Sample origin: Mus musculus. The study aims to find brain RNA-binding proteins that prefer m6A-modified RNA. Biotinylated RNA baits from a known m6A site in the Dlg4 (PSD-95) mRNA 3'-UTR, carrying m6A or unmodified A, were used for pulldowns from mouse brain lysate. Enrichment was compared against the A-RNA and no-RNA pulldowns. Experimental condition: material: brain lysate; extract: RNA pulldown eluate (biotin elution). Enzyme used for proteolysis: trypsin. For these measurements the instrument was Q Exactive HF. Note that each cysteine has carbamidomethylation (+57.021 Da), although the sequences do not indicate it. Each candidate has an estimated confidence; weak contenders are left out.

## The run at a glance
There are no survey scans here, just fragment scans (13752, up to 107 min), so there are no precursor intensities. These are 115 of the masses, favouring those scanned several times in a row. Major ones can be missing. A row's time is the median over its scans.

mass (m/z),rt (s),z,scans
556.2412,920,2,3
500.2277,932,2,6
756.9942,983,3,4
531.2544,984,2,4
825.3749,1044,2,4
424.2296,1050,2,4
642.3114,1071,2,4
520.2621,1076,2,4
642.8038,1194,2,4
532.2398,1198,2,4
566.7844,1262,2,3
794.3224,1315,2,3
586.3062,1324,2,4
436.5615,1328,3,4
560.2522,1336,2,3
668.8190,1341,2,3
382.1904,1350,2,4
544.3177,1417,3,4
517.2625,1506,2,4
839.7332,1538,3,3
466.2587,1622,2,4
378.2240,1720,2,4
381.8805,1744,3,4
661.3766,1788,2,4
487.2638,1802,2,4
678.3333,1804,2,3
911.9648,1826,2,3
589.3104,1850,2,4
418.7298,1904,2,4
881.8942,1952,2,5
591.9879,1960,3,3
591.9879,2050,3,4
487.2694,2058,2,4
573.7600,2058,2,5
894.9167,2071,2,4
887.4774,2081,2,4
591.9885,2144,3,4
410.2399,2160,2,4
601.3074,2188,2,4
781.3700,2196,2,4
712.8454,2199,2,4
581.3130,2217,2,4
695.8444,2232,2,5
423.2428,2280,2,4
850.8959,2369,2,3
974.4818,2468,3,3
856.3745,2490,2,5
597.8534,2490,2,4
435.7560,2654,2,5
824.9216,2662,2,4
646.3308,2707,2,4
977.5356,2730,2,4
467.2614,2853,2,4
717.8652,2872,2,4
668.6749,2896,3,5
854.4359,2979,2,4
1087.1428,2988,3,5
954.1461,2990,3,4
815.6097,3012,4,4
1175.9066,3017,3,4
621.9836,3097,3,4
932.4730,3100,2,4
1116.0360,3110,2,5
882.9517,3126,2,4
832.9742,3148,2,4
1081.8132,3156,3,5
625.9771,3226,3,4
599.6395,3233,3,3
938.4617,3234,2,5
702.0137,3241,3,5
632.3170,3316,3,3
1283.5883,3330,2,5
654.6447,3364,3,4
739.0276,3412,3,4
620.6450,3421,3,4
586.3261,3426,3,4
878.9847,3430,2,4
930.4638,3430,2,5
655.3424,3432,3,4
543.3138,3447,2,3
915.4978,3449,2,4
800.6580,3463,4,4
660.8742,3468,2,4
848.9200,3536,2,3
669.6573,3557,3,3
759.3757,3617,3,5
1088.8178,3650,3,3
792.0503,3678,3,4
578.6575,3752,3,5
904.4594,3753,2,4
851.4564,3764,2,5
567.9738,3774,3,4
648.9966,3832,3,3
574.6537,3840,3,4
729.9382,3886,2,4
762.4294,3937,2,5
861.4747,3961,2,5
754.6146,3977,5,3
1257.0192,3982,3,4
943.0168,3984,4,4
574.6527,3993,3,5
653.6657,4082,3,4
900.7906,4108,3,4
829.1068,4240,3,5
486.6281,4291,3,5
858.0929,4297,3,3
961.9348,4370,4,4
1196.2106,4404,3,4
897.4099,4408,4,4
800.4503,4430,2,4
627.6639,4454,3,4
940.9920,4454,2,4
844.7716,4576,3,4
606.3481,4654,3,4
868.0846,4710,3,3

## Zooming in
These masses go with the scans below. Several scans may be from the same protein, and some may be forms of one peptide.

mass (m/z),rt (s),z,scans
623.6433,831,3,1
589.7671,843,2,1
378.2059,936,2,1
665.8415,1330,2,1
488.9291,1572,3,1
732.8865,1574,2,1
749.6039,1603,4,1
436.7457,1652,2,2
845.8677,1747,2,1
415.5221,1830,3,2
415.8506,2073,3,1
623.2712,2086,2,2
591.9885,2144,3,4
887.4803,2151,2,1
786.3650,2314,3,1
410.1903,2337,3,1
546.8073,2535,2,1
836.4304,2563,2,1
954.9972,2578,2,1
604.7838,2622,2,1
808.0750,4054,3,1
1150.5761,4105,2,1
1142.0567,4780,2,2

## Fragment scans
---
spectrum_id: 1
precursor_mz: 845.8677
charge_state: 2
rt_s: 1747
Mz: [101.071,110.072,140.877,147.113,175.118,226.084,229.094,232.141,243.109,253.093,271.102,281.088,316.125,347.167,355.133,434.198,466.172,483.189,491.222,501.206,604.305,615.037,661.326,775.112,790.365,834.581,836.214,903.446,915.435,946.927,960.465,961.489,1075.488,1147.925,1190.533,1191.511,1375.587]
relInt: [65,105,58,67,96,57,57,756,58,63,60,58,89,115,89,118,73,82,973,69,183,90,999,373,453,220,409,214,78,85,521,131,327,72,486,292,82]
Assignment: GGGGSGQDN[Deamidated]GLEGLGSDGR (near certain, 99%)
Source protein: U1 small nuclear ribonucleoprotein 70 kDa (Snrnp70, Q62376)
Peaks accounted for:
  101.07 imm. Q
  175.12 y1
  229.09 b4
  232.14 y2
  316.13 b5
  347.17 y3
  355.13 b6-H2O
  434.20 y4
  483.19 b7-H2O
  491.22 y5
  501.21 b7
  604.31 y6
  661.33 y7
  790.37 y8
  903.45 y9
  960.47 y10
  1075.49 y11
  1190.53 y12
  1375.59 y14

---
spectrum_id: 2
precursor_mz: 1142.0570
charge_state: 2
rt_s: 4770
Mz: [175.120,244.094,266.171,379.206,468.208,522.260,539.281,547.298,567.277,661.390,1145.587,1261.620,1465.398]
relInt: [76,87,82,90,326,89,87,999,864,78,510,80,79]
Assignment: [Gln->pyro-Glu]-QLENVLDDLDPESATLPAGFR (very likely, 90%)
Source protein: Tropomodulin-2 (Tmod2, Q9JKK7)
Peaks accounted for:
  175.12 y1
  244.09 internal EN
  379.21 y3
  468.21 b4
  539.28 a5
  547.30 y5
  567.28 b5
  1145.59 y11

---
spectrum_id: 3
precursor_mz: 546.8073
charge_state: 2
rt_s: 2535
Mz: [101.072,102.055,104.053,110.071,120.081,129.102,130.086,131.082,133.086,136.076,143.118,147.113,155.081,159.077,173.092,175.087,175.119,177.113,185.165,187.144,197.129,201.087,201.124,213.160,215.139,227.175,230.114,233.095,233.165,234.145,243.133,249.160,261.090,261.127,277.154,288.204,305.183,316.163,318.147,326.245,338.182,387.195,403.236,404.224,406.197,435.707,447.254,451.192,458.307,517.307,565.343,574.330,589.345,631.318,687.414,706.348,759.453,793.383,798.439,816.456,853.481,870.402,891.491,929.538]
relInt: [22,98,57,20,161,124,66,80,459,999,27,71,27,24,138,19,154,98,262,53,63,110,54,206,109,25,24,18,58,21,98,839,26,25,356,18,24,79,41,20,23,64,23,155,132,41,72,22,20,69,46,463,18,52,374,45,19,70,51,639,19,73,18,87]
Assignment: YLELGITQR (near certain, 99%)
Source protein: Protein bassoon (Bsn, O88737)
Peaks accounted for:
  101.07 imm. Q
  102.06 imm. E
  136.08 imm. Y
  175.12 y1
  187.14 internal IT-CO
  197.13 internal IT-H2O
  215.14 internal IT
  230.11 internal TQ
  243.13 internal LE
  249.16 a2
  277.15 b2
  387.20 y3-NH3
  404.22 y3
  406.20 b3
  517.31 y4
  574.33 y5
  687.41 y6
  798.44 y7-H2O
  816.46 y7
  929.54 y8

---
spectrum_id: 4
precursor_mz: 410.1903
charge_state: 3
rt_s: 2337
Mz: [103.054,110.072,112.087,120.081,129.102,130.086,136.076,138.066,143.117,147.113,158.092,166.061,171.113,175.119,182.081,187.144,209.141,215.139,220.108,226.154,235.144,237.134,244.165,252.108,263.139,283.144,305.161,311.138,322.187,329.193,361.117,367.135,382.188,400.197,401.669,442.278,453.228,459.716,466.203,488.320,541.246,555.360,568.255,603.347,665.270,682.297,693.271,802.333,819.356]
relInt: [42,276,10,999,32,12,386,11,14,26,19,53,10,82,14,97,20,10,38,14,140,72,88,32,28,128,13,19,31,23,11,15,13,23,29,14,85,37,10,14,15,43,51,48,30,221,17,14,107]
Assignment: FYVHNDMFR (near certain, 99%)
Source protein: Ras GTPase-activating protein-binding protein 2 (G3bp2, P97379)
Peaks accounted for:
  110.07 imm. H
  112.09 imm. R-NH3
  120.08 imm. F
  136.08 imm. Y
  158.09 y1-NH3
  175.12 y1
  209.14 internal VH-CO
  235.14 internal YV-CO
  237.13 internal VH
  252.11 internal HN
  263.14 internal YV
  283.14 a2
  305.16 y2-NH3
  311.14 b2
  322.19 y2
  361.12 internal NDM
  367.14 internal HND
  400.20 internal YVH
  401.67 y6-NH3^2
  453.23 y3
  459.72 y7^2
  466.20 internal VHND
  541.25 y8^2
  568.26 y4
  665.27 y5-NH3
  682.30 y5
  802.33 y6-NH3
  819.36 y6

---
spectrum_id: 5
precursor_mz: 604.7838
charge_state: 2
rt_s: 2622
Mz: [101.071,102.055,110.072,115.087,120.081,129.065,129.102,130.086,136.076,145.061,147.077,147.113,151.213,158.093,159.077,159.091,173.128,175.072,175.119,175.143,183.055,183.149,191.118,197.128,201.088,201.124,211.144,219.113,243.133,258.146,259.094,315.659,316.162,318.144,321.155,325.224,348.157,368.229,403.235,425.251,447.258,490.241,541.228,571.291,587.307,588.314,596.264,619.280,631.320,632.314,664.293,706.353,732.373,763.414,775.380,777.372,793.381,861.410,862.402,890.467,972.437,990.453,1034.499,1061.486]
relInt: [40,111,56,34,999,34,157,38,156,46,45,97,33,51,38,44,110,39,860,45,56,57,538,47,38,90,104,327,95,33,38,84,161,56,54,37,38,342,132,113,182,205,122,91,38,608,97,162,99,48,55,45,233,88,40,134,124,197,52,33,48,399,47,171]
Assignment: FAEELEWER (near certain, 99%)
Source protein: Protein piccolo (Pclo, Q9QYX7)
Peaks accounted for:
  102.06 imm. E
  120.08 imm. F
  158.09 y1-NH3
  159.09 imm. W
  175.12 y1
  191.12 a2
  201.09 internal AE
  219.11 b2
  243.13 internal EL
  259.09 internal EE
  348.16 b3
  490.24 y3
  596.26 precursor-NH3^2
  619.28 y4
  732.37 y5
  861.41 y6
  972.44 y7-H2O
  990.45 y7
  1061.49 y8

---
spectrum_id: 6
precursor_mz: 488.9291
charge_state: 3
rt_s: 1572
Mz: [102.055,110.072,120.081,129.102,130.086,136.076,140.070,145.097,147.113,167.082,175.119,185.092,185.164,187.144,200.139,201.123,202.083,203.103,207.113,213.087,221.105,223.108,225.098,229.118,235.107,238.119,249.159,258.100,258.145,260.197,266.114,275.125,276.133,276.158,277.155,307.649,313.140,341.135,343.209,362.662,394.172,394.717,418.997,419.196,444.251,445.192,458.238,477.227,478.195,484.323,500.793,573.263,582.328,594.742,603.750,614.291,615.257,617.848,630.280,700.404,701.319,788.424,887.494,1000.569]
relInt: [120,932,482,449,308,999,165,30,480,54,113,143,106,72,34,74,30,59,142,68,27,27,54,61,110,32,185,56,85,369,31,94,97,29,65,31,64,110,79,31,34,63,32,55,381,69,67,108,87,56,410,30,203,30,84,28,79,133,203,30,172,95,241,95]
Assignment: ETAYIVERPSTAK (near certain, 99%)
Source protein: Bcl-2-associated transcription factor 1 (Bclaf1, Q8K019)
Peaks accounted for:
  102.06 a1
  129.10 y1-H2O
  130.09 y1-NH3
  136.08 imm. Y
  147.11 y1
  167.08 internal PS-H2O
  185.09 internal PS
  200.14 y2-H2O
  201.12 y2-NH3
  203.10 a2
  207.11 internal AY-CO
  213.09 b2-H2O
  229.12 internal VE
  235.11 internal AY
  249.16 internal YI-CO
  277.16 internal YI
  394.72 y7^2
  444.25 y8^2
  500.79 y9^2
  582.33 y10^2
  617.85 y11^2
  788.42 y7
  887.49 y8
  1000.57 y9

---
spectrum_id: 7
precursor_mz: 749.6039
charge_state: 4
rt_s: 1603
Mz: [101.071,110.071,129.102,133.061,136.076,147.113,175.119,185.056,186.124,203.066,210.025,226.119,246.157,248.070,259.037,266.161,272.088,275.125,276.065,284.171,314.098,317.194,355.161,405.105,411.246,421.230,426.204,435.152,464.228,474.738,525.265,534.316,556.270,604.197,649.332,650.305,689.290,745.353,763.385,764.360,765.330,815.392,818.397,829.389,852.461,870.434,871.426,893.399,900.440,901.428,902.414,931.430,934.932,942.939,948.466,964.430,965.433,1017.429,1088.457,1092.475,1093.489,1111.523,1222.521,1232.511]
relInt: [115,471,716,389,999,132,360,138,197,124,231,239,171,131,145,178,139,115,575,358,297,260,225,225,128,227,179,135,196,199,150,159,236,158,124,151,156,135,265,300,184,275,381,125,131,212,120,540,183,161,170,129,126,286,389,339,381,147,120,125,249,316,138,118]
Assignment: N[Deamidated]SSYVHGGVDASGKPQEAVYGQNDIHHK (near certain, 99%)
Source protein: Ras GTPase-activating protein-binding protein 2 (G3bp2, P97379)
Peaks accounted for:
  101.07 imm. Q
  110.07 imm. H
  129.10 y1-H2O
  136.08 imm. Y
  147.11 y1
  185.06 b2-H2O
  186.12 internal GK
  203.07 b2
  226.12 internal PQ
  266.16 y2-H2O
  272.09 b3-H2O
  275.13 internal HH
  284.17 y2
  355.16 internal PQE
  421.23 y3
  435.15 b4-H2O
  474.74 y8^2
  525.27 internal PQEAV
  534.32 y4
  556.27 y9^2
  649.33 y5
  689.29 b6
  745.35 precursor-NH3^4
  763.39 y6
  815.39 y23^3
  818.40 y14^2
  893.40 b18^2
  902.41 b9
  931.43 y8-NH3
  942.94 b19^2
  948.47 y8
  1017.43 b10
  1088.46 b11
  1111.52 y9
  1232.51 b13

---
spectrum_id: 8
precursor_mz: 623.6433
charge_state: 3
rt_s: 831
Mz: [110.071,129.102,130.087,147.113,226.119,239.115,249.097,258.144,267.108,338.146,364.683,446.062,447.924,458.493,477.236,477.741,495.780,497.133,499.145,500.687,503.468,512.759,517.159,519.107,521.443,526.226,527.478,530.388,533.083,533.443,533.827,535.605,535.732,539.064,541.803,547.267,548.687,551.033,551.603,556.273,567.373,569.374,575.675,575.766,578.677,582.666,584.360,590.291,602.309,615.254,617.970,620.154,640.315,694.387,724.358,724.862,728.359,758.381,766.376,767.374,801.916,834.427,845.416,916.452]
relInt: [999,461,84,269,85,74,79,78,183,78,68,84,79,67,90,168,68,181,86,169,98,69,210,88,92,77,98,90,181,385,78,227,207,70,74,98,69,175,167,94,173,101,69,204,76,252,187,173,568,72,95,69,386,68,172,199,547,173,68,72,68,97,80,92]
Assignment: HEARPHPQASPAPAM[Oxidation]QK (near certain, 99%)
Source protein: Protein bassoon (Bsn, O88737)
Peaks accounted for:
  110.07 imm. H
  129.10 y1-H2O
  130.09 y1-NH3
  147.11 y1
  239.12 a2
  249.10 b2-H2O
  258.14 y2-NH3
  267.11 b2
  338.15 b3
  364.68 b6^2
  477.24 b8^2
  512.76 b9^2
  547.27 b10-H2O^2
  556.27 b10^2
  590.29 y5
  602.31 precursor-CH4SO^3
  617.97 precursor-NH3^3
  640.32 b12^2
  694.39 y7-CH4SO
  724.36 b14^2
  724.86 b14^2 M+1
  728.36 b6
  758.38 y7
  801.92 y15^2
  845.42 y8
  916.45 y9

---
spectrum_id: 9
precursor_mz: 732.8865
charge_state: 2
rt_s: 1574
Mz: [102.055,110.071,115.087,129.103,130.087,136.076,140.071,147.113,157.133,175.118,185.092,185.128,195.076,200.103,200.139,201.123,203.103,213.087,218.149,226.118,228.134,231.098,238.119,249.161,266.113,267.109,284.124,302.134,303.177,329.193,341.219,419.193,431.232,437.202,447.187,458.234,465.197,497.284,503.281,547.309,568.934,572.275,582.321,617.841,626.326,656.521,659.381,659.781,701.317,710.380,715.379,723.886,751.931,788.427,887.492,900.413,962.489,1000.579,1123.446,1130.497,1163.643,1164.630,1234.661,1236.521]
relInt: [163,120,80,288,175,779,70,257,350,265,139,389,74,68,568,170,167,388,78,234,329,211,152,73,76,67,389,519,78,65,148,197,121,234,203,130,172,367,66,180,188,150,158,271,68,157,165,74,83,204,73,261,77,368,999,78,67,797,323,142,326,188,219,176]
Same neutral mass as scan 6, at another charge and at about the same time. The peaks in common include that scan's y1, y7, y8, y9, y10^2 and y11^2.
Assignment: ETAYIVERPSTAK (near certain, 99%)
Source protein: Bcl-2-associated transcription factor 1 (Bclaf1, Q8K019)
Peaks accounted for:
  102.06 a1
  129.10 y1-H2O
  130.09 y1-NH3
  136.08 imm. Y
  147.11 y1
  185.09 internal PS
  200.14 y2-H2O
  201.12 y2-NH3
  203.10 a2
  213.09 b2-H2O
  218.15 y2
  231.10 b2
  284.12 b3-H2O
  302.13 b3
  437.20 a4
  447.19 b4-H2O
  465.20 b4
  503.28 y5
  582.32 y10^2
  617.84 y11^2
  659.38 y6
  723.89 precursor-H2O^2
  788.43 y7
  887.49 y8
  962.49 b8
  1000.58 y9
  1163.64 y10
Looks chimeric with: NLLSCENSDQGAR [z=2] - y1 175.12, b2 228.13, y3 303.18, b3 341.22, y4 431.23, y10 1123.45, y11 1236.52

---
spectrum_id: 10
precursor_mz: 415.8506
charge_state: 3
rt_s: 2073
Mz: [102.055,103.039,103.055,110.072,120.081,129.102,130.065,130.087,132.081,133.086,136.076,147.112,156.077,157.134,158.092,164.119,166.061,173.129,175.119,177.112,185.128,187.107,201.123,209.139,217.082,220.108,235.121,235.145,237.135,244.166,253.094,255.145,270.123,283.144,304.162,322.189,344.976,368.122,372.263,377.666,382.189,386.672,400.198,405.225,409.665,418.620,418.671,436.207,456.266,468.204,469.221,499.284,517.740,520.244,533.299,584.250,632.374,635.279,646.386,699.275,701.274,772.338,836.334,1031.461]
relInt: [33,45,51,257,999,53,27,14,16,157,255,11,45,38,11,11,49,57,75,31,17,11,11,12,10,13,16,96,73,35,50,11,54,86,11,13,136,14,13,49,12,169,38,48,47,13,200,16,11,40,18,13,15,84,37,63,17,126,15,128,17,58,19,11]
Against scan 4, the neutral mass is about 16.98 Da heavier. Recurring here: scan 4's y1 and y2. Moved by the same mass, divided by the ion's charge: scan 4's y5 to 699.28, y6 to 836.33, y7^2 to 468.20.
Assignment: FYVHN[Deamidated]DM[Oxidation]FR (near certain, 99%)
Source protein: Ras GTPase-activating protein-binding protein 2 (G3bp2, P97379)
Peaks accounted for:
  110.07 imm. H
  120.08 imm. F
  136.08 imm. Y
  158.09 y1-NH3
  175.12 y1
  209.14 internal VH-CO
  237.14 internal VH
  253.09 internal HN[Deamidated]
  283.14 a2
  322.19 y2
  368.12 internal HN[Deamidated]D
  386.67 y6-CH4SO^2
  400.20 internal YVH
  405.23 y3-CH4SO
  409.67 y6-H2O^2
  418.67 y6^2
  436.21 y7-CH4SO^2
  468.20 y7^2
  469.22 y3
  584.25 y4
  635.28 y5-CH4SO
  699.28 y5
  772.34 y6-CH4SO
  836.33 y6

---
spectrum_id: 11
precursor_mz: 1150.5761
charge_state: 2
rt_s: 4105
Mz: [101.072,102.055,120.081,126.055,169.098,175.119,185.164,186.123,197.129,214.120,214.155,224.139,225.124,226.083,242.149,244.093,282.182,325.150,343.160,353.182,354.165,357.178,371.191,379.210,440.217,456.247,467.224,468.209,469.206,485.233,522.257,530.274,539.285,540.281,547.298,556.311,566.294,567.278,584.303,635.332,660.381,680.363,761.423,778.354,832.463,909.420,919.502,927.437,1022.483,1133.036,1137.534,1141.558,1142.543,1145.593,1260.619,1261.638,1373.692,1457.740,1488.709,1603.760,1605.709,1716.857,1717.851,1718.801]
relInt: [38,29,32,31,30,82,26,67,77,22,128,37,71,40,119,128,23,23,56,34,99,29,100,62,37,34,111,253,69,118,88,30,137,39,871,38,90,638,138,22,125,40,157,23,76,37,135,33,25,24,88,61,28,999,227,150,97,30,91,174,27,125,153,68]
Compared with scan 2, this peptide measures about 17.04 Da heavier. The peaks in common include scan 2's y1, y3, y5 and y11. Moved by the same mass: that scan's b5 to 584.30.
Assignment: QLENVLDDLDPESATLPAGFR (near certain, 99%)
Source protein: Tropomodulin-2 (Tmod2, Q9JKK7)
Peaks accounted for:
  101.07 a1
  102.06 imm. E
  120.08 imm. F
  169.10 internal PA
  175.12 y1
  186.12 internal NV-CO
  214.12 internal NV
  214.16 a2
  224.14 b2-H2O
  225.12 b2-NH3
  226.08 internal EN-H2O
  242.15 b2
  244.09 internal EN
  282.18 internal LPA
  325.15 internal ENV-H2O
  343.16 internal ENV
  353.18 b3-H2O
  354.17 b3-NH3
  357.18 internal LEN
  371.19 b3
  379.21 y3
  456.25 internal LENV
  467.22 b4-H2O
  468.21 b4-NH3
  485.23 b4
  530.27 y5-NH3
  547.30 y5
  556.31 a5
  566.29 b5-H2O
  567.28 b5-NH3
  584.30 b5
  660.38 y6
  680.36 b6-NH3
  761.42 y7
  832.46 y8
  909.42 b8-H2O
  919.50 y9
  927.44 b8
  1137.53 b10-H2O
  1141.56 precursor-H2O^2
  1145.59 y11
  1260.62 y12
  1373.69 y13
  1488.71 y14
  1603.76 y15
  1716.86 y16
  1717.85 y16 M+1

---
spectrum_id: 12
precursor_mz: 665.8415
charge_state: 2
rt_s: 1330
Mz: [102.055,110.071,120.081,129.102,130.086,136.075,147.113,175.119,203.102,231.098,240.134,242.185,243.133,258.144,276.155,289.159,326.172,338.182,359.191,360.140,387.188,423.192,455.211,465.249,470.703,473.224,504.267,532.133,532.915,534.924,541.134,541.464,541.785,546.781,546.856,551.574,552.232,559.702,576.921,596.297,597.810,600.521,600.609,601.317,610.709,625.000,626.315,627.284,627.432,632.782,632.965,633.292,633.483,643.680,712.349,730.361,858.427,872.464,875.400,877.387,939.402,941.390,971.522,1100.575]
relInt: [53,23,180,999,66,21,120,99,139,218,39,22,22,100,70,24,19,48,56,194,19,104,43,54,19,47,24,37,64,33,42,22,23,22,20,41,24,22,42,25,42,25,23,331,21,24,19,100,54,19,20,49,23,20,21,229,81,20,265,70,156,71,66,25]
Assignment: TEELKPQ[Deamidated]VEEK (near certain, 98%)
Source protein: Ras GTPase-activating protein-binding protein 2 (G3bp2, P97379)
Peaks accounted for:
  102.06 imm. E
  129.10 y1-H2O
  130.09 y1-NH3
  147.11 y1
  203.10 a2
  231.10 b2
  258.14 y2-H2O
  276.16 y2
  326.17 internal PQ[Deamidated]V
  360.14 b3
  387.19 y3-H2O
  455.21 b4-H2O
  473.22 b4
  504.27 y4
  541.79 y9-H2O^2
  601.32 b5
  712.35 y6-H2O
  730.36 y6
  1100.58 y9

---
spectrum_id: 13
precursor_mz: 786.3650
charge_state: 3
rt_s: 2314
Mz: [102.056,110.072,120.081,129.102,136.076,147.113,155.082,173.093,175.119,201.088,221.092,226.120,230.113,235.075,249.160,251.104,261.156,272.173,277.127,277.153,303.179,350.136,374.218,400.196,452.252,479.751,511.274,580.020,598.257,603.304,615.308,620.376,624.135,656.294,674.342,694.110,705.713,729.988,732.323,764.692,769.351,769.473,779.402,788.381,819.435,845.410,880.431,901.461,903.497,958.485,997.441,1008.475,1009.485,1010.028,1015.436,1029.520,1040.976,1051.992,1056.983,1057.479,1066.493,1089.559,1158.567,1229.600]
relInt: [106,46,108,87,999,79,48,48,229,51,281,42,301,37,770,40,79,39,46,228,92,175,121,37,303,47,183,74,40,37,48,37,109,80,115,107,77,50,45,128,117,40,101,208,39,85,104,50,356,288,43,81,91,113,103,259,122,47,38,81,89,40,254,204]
Assignment: LYSSM[Oxidation]SDTNLAEAGLNYHAQR (near certain, 99%)
Source protein: Protein bassoon (Bsn, O88737)
Peaks accounted for:
  102.06 imm. E
  110.07 imm. H
  136.08 imm. Y
  173.09 internal AE-CO
  175.12 y1
  201.09 internal AE
  235.08 internal SM[Oxidation]
  249.16 a2
  251.10 internal YS
  277.15 b2
  303.18 y2
  374.22 y3
  479.75 y8^2
  511.27 y4
  598.26 b5
  615.31 y11^2
  674.34 y5
  779.40 y14^2
  788.38 y6
  880.43 y16^2
  901.46 y7
  958.49 y8
  997.44 y18^2
  1029.52 y9
  1040.98 y19^2
  1158.57 y10
  1229.60 y11

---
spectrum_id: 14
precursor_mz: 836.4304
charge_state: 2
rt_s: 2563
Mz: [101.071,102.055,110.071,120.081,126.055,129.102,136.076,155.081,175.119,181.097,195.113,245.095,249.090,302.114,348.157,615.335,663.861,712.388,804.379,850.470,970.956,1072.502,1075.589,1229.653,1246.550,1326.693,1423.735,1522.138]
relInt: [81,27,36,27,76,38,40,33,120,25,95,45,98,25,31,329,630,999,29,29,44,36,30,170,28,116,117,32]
Assignment: M[Oxidation]TPPPGPQYGVGSVLR (very likely, 90%)
Source protein: Protein piccolo (Pclo, Q9QYX7)
Peaks accounted for:
  101.07 imm. Q
  136.08 imm. Y
  155.08 internal PG
  175.12 y1
  195.11 internal PP
  249.09 b2
  615.34 y12^2
  663.86 y13^2
  712.39 y14^2
  850.47 y8
  1075.59 y10
  1229.65 y12

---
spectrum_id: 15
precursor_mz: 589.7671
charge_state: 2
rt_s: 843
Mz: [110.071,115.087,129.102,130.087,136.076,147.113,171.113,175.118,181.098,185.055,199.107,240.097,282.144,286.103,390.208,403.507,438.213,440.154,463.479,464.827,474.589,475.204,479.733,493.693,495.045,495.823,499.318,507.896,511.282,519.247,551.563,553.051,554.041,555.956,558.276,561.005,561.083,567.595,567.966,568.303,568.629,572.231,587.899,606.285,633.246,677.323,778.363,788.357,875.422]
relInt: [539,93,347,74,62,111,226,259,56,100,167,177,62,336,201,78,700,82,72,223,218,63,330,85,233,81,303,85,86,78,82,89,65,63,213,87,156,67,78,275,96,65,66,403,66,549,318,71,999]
Assignment: DSTPTASESQR (near certain, 99%)
Source protein: Protein bassoon (Bsn, O88737)
Peaks accounted for:
  171.11 internal TP-CO
  175.12 y1
  181.10 internal TP-H2O
  185.06 b2-H2O
  199.11 internal TP
  286.10 b3-H2O
  390.21 y3
  438.21 y8^2
  479.73 y9-H2O^2
  519.25 y4
  606.29 y5
  677.32 y6
  778.36 y7
  875.42 y8

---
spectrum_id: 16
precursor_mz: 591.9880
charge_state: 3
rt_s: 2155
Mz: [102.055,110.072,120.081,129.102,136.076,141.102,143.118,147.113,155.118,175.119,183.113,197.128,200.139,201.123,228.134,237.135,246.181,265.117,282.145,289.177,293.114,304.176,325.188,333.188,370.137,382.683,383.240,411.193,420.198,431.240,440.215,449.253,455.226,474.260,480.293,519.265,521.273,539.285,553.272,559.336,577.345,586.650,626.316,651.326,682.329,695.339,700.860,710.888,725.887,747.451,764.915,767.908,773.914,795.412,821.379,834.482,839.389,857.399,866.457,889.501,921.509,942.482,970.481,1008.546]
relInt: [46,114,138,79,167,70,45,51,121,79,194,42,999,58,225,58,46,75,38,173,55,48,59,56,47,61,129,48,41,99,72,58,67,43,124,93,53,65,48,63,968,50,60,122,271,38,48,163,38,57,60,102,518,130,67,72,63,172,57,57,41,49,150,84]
Assignment: NLPPSGTVSSSGIPPHVK (near certain, 99%)
Source protein: Ras GTPase-activating protein-binding protein 2 (G3bp2, P97379)
Peaks accounted for:
  110.07 imm. H
  129.10 y1-H2O
  147.11 y1
  183.11 internal TV-H2O
  200.14 a2
  201.12 internal TV
  228.13 b2
  237.14 internal HV
  246.18 y2
  282.15 internal PPS
  289.18 y5^2
  325.19 b3
  383.24 y3
  431.24 internal PPHV
  440.22 internal PPSGT
  480.29 y4
  539.29 internal PPSGTV
  577.35 y5
  747.45 y7
  764.92 y16-H2O^2
  773.91 y16^2
  834.48 y8
  921.51 y9
  1008.55 y10

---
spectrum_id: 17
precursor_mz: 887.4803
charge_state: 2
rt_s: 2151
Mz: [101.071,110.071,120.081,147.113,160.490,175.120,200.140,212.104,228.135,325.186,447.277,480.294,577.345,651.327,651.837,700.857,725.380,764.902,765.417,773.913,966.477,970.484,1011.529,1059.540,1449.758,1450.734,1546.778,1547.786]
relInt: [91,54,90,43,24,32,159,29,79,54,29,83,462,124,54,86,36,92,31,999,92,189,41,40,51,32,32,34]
The same neutral mass as scan 16, in a different charge state and at about the same time. Recurring here: scan 16's b2, b3, y1, y4, y5 and y16^2.
Assignment: NLPPSGTVSSSGIPPHVK (very likely, 90%)
Source protein: Ras GTPase-activating protein-binding protein 2 (G3bp2, P97379)
Peaks accounted for:
  110.07 imm. H
  147.11 y1
  200.14 a2
  228.14 b2
  325.19 b3
  480.29 y4
  577.35 y5
  725.38 y15^2
  764.90 b16^2
  773.91 y16^2
  1449.76 y15

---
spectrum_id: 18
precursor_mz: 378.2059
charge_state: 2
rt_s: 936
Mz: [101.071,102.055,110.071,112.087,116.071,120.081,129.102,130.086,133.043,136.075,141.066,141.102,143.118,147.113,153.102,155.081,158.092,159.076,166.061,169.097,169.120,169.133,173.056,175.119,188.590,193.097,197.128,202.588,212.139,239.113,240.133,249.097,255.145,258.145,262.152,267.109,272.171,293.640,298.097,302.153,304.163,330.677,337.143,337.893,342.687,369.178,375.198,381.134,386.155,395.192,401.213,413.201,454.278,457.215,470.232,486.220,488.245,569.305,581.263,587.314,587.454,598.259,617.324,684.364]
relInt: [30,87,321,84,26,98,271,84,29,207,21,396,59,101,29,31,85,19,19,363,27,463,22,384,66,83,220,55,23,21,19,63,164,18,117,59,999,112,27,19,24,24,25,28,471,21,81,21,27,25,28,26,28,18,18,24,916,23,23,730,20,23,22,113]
Assignment: APVSQ[Deamidated]PR (near certain, 99%)
Source protein: Ras GTPase-activating protein-binding protein 2 (G3bp2, P97379)
Peaks accounted for:
  112.09 imm. R-NH3
  141.10 a2
  158.09 y1-NH3
  169.10 b2
  169.13 internal PV-CO
  175.12 y1
  197.13 internal PV
  255.15 y2-NH3
  272.17 y2
  342.69 y6^2
  401.21 y3
  413.20 internal PVSQ[Deamidated]
  470.23 y4-H2O
  488.25 y4
  569.31 y5-H2O
  587.31 y5
  684.36 y6

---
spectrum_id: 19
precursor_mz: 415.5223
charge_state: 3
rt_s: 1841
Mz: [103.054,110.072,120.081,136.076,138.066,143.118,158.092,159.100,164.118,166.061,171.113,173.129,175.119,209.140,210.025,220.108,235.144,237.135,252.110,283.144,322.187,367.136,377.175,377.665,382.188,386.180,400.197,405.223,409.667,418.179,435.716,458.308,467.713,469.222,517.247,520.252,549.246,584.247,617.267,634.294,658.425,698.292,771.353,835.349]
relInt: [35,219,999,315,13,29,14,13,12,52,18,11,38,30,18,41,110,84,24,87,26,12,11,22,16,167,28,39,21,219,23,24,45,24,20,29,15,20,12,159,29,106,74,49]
Relative to scan 10, the neutral mass is about 0.98 Da lighter. Shared peaks include that scan's y1, y2, y3 and y4. Shifted by that mass, divided by the ion's charge: that scan's y5 to 698.29, y6 to 835.35, y6^2 to 418.18, y7^2 to 467.71.
Assignment: FYVHNDM[Oxidation]FR (near certain, 99%)
Source protein: Ras GTPase-activating protein-binding protein 2 (G3bp2, P97379)
Peaks accounted for:
  110.07 imm. H
  120.08 imm. F
  136.08 imm. Y
  158.09 y1-NH3
  175.12 y1
  209.14 internal VH-CO
  237.14 internal VH
  252.11 internal HN
  283.14 a2
  322.19 y2
  367.14 internal HND
  386.18 y6-CH4SO^2
  400.20 internal YVH
  405.22 y3-CH4SO
  409.67 y6-NH3^2
  418.18 y6^2
  435.72 y7-CH4SO^2
  467.71 y7^2
  469.22 y3
  517.25 y8-CH4SO^2
  520.25 y4-CH4SO
  549.25 y8^2
  584.25 y4
  634.29 y5-CH4SO
  698.29 y5
  771.35 y6-CH4SO
  835.35 y6

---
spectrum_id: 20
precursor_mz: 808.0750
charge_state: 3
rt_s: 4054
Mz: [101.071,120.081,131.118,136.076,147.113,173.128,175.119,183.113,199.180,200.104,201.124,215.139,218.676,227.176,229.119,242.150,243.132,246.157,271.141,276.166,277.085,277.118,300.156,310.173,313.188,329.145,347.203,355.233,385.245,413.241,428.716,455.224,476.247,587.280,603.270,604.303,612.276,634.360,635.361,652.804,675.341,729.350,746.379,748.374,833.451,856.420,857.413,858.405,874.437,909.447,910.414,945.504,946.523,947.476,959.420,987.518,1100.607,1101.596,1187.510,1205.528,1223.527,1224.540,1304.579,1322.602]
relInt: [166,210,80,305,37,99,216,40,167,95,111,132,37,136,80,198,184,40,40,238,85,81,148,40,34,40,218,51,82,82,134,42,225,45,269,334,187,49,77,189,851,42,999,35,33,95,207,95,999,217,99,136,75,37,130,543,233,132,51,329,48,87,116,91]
Assignment: LEGLSENTDYTVLLQAAQEATR (near certain, 99%)
Source protein: Tenascin-R (Tnr, Q8BYI9)
Peaks accounted for:
  101.07 imm. Q
  136.08 imm. Y
  173.13 internal LS-CO
  175.12 y1
  183.11 internal LS-H2O
  199.18 internal LL-CO
  200.10 internal QA
  201.12 internal LS
  215.14 a2
  227.18 internal LL
  242.15 internal LQ
  243.13 b2
  271.14 internal QAA
  276.17 y2
  300.16 b3
  313.19 internal LQA
  329.15 internal AQE
  347.20 y3
  355.23 internal LLQ
  385.25 a4
  413.24 b4
  428.72 y8-H2O^2
  476.25 y4
  587.28 y5-NH3
  604.30 y5
  675.34 y6
  729.35 y7-NH3
  746.38 y7
  856.42 y8-H2O
  857.41 y8-NH3
  874.44 y8
  959.42 b9
  987.52 y9
  1100.61 y10
  1205.53 b11-H2O
  1223.53 b11
  1304.58 b12-H2O
  1322.60 b12

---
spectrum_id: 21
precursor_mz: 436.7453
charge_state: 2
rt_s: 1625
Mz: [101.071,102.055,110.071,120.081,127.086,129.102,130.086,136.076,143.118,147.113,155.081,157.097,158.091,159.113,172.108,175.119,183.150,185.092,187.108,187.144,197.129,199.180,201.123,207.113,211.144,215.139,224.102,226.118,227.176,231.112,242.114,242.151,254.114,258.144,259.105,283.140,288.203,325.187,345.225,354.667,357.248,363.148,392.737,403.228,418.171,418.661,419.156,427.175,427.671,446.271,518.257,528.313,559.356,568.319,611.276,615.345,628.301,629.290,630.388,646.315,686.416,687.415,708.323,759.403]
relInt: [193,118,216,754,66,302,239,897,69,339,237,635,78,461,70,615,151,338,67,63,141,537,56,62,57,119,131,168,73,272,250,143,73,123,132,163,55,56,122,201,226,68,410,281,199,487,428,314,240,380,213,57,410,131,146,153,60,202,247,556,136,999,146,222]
Assignment: ILQDIDR (near certain, 98%)
Source protein: Protein piccolo (Pclo, Q9QYX7) (or a close relative)
Peaks accounted for:
  101.07 imm. Q
  158.09 y1-NH3
  175.12 y1
  199.18 a2
  227.18 b2
  403.23 y3
  518.26 y4
  628.30 y5-H2O
  629.29 y5-NH3
  646.32 y5
  759.40 y6

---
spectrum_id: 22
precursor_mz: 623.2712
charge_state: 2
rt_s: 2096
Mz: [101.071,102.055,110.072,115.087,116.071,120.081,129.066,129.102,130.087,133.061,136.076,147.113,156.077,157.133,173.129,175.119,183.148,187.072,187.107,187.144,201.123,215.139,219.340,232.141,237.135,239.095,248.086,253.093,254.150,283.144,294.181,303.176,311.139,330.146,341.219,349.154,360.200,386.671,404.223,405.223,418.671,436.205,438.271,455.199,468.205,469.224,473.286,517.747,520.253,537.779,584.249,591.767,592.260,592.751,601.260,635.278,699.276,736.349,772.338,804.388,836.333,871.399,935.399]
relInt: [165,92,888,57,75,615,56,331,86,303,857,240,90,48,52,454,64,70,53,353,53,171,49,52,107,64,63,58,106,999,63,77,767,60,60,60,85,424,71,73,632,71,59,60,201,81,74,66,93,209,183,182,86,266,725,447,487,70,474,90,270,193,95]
Same neutral mass as scan 10, at another charge and at about the same time. Shared peaks include scan 10's y1, y3, y4, y5, y6, y6^2 and y7^2.
Assignment: FYVHN[Deamidated]DM[Oxidation]FR (near certain, 99%)
Source protein: Ras GTPase-activating protein-binding protein 2 (G3bp2, P97379)
Peaks accounted for:
  110.07 imm. H
  120.08 imm. F
  136.08 imm. Y
  175.12 y1
  237.14 internal VH
  253.09 internal HN[Deamidated]
  283.14 a2
  311.14 b2
  386.67 y6-CH4SO^2
  405.22 y3-CH4SO
  418.67 y6^2
  436.21 y7-CH4SO^2
  468.21 y7^2
  469.22 y3
  520.25 y4-CH4SO
  584.25 y4
  635.28 y5-CH4SO
  699.28 y5
  772.34 y6-CH4SO
  836.33 y6
  871.40 y7-CH4SO
  935.40 y7

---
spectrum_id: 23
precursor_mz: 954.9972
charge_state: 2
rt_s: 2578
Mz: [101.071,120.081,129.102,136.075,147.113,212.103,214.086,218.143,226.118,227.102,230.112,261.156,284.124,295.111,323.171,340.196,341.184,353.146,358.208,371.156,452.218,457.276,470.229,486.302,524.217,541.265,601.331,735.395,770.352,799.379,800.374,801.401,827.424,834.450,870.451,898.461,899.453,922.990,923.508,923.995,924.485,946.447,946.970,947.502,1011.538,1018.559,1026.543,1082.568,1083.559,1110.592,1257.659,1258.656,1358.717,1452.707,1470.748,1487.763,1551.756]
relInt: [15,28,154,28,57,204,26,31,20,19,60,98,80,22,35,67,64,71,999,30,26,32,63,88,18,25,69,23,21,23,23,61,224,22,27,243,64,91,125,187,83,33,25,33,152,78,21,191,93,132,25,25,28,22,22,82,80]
Assignment: KFM[Oxidation]QTFVLAPEGSVPNK (near certain, 99%)
Source protein: Ras GTPase-activating protein-binding protein 2 (G3bp2, P97379)
Peaks accounted for:
  101.07 imm. Q
  120.08 imm. F
  129.10 y1-H2O
  147.11 y1
  212.10 internal PN
  227.10 internal PE
  230.11 internal QT
  261.16 y2
  284.12 internal PEG
  295.11 internal FM[Oxidation]
  340.20 y3-H2O
  341.18 y3-NH3
  358.21 y3
  371.16 internal PEGS
  457.28 y4
  524.22 internal FM[Oxidation]QT
  601.33 y6
  799.38 b6
  827.42 y8
  834.45 b7-CH4SO
  1011.54 b8
  1082.57 b9
  1358.72 y13
  1452.71 b13

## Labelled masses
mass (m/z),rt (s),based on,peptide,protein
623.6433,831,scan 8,HEARPHPQASPAPAM[Oxidation]QK,Bsn
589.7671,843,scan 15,DSTPTASESQR,Bsn
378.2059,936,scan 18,APVSQ[Deamidated]PR,G3bp2
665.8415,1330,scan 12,TEELKPQ[Deamidated]VEEK,G3bp2
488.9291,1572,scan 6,ETAYIVERPSTAK,Bclaf1
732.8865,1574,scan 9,ETAYIVERPSTAK,Bclaf1
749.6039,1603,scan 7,N[Deamidated]SSYVHGGVDASGKPQEAVYGQNDIHHK,G3bp2
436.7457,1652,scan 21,ILQDIDR,Pclo (or a close relative)
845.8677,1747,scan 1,GGGGSGQDN[Deamidated]GLEGLGSDGR,Snrnp70
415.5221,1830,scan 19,FYVHNDM[Oxidation]FR,G3bp2
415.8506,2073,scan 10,FYVHN[Deamidated]DM[Oxidation]FR,G3bp2
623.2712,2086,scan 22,FYVHN[Deamidated]DM[Oxidation]FR,G3bp2
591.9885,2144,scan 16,NLPPSGTVSSSGIPPHVK,G3bp2
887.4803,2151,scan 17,NLPPSGTVSSSGIPPHVK,G3bp2
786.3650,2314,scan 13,LYSSM[Oxidation]SDTNLAEAGLNYHAQR,Bsn
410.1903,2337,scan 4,FYVHNDMFR,G3bp2
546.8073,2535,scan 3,YLELGITQR,Bsn
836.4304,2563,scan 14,M[Oxidation]TPPPGPQYGVGSVLR,Pclo
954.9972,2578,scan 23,KFM[Oxidation]QTFVLAPEGSVPNK,G3bp2
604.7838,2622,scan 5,FAEELEWER,Pclo
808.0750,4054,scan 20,LEGLSENTDYTVLLQAAQEATR,Tnr
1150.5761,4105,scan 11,QLENVLDDLDPESATLPAGFR,Tmod2
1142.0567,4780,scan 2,[Gln->pyro-Glu]-QLENVLDDLDPESATLPAGFR,Tmod2

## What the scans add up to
- Scans 3, 8, 13 and 15: 4 peptides of Protein bassoon (Bsn, O88737). These scans cover residues 1985-2005, 2987-2995, 3252-3262 and 3686-3702 of its 3942 residues.
- Scans 4, 7, 10, 12, 16, 17, 18, 19, 22 and 23: 6 peptides of Ras GTPase-activating protein-binding protein 2 (G3bp2, P97379). These scans cover residues 37-64, 107-132, 206-216 and 253-277 of its 482 residues.
- Scans 5, 14 and 21: 3 peptides of Protein piccolo (Pclo, Q9QYX7). These scans cover residues 2997-3012, 3160-3168 and 3690-3696 of its 5068 residues. 1 of the peptides could also come from a close relative.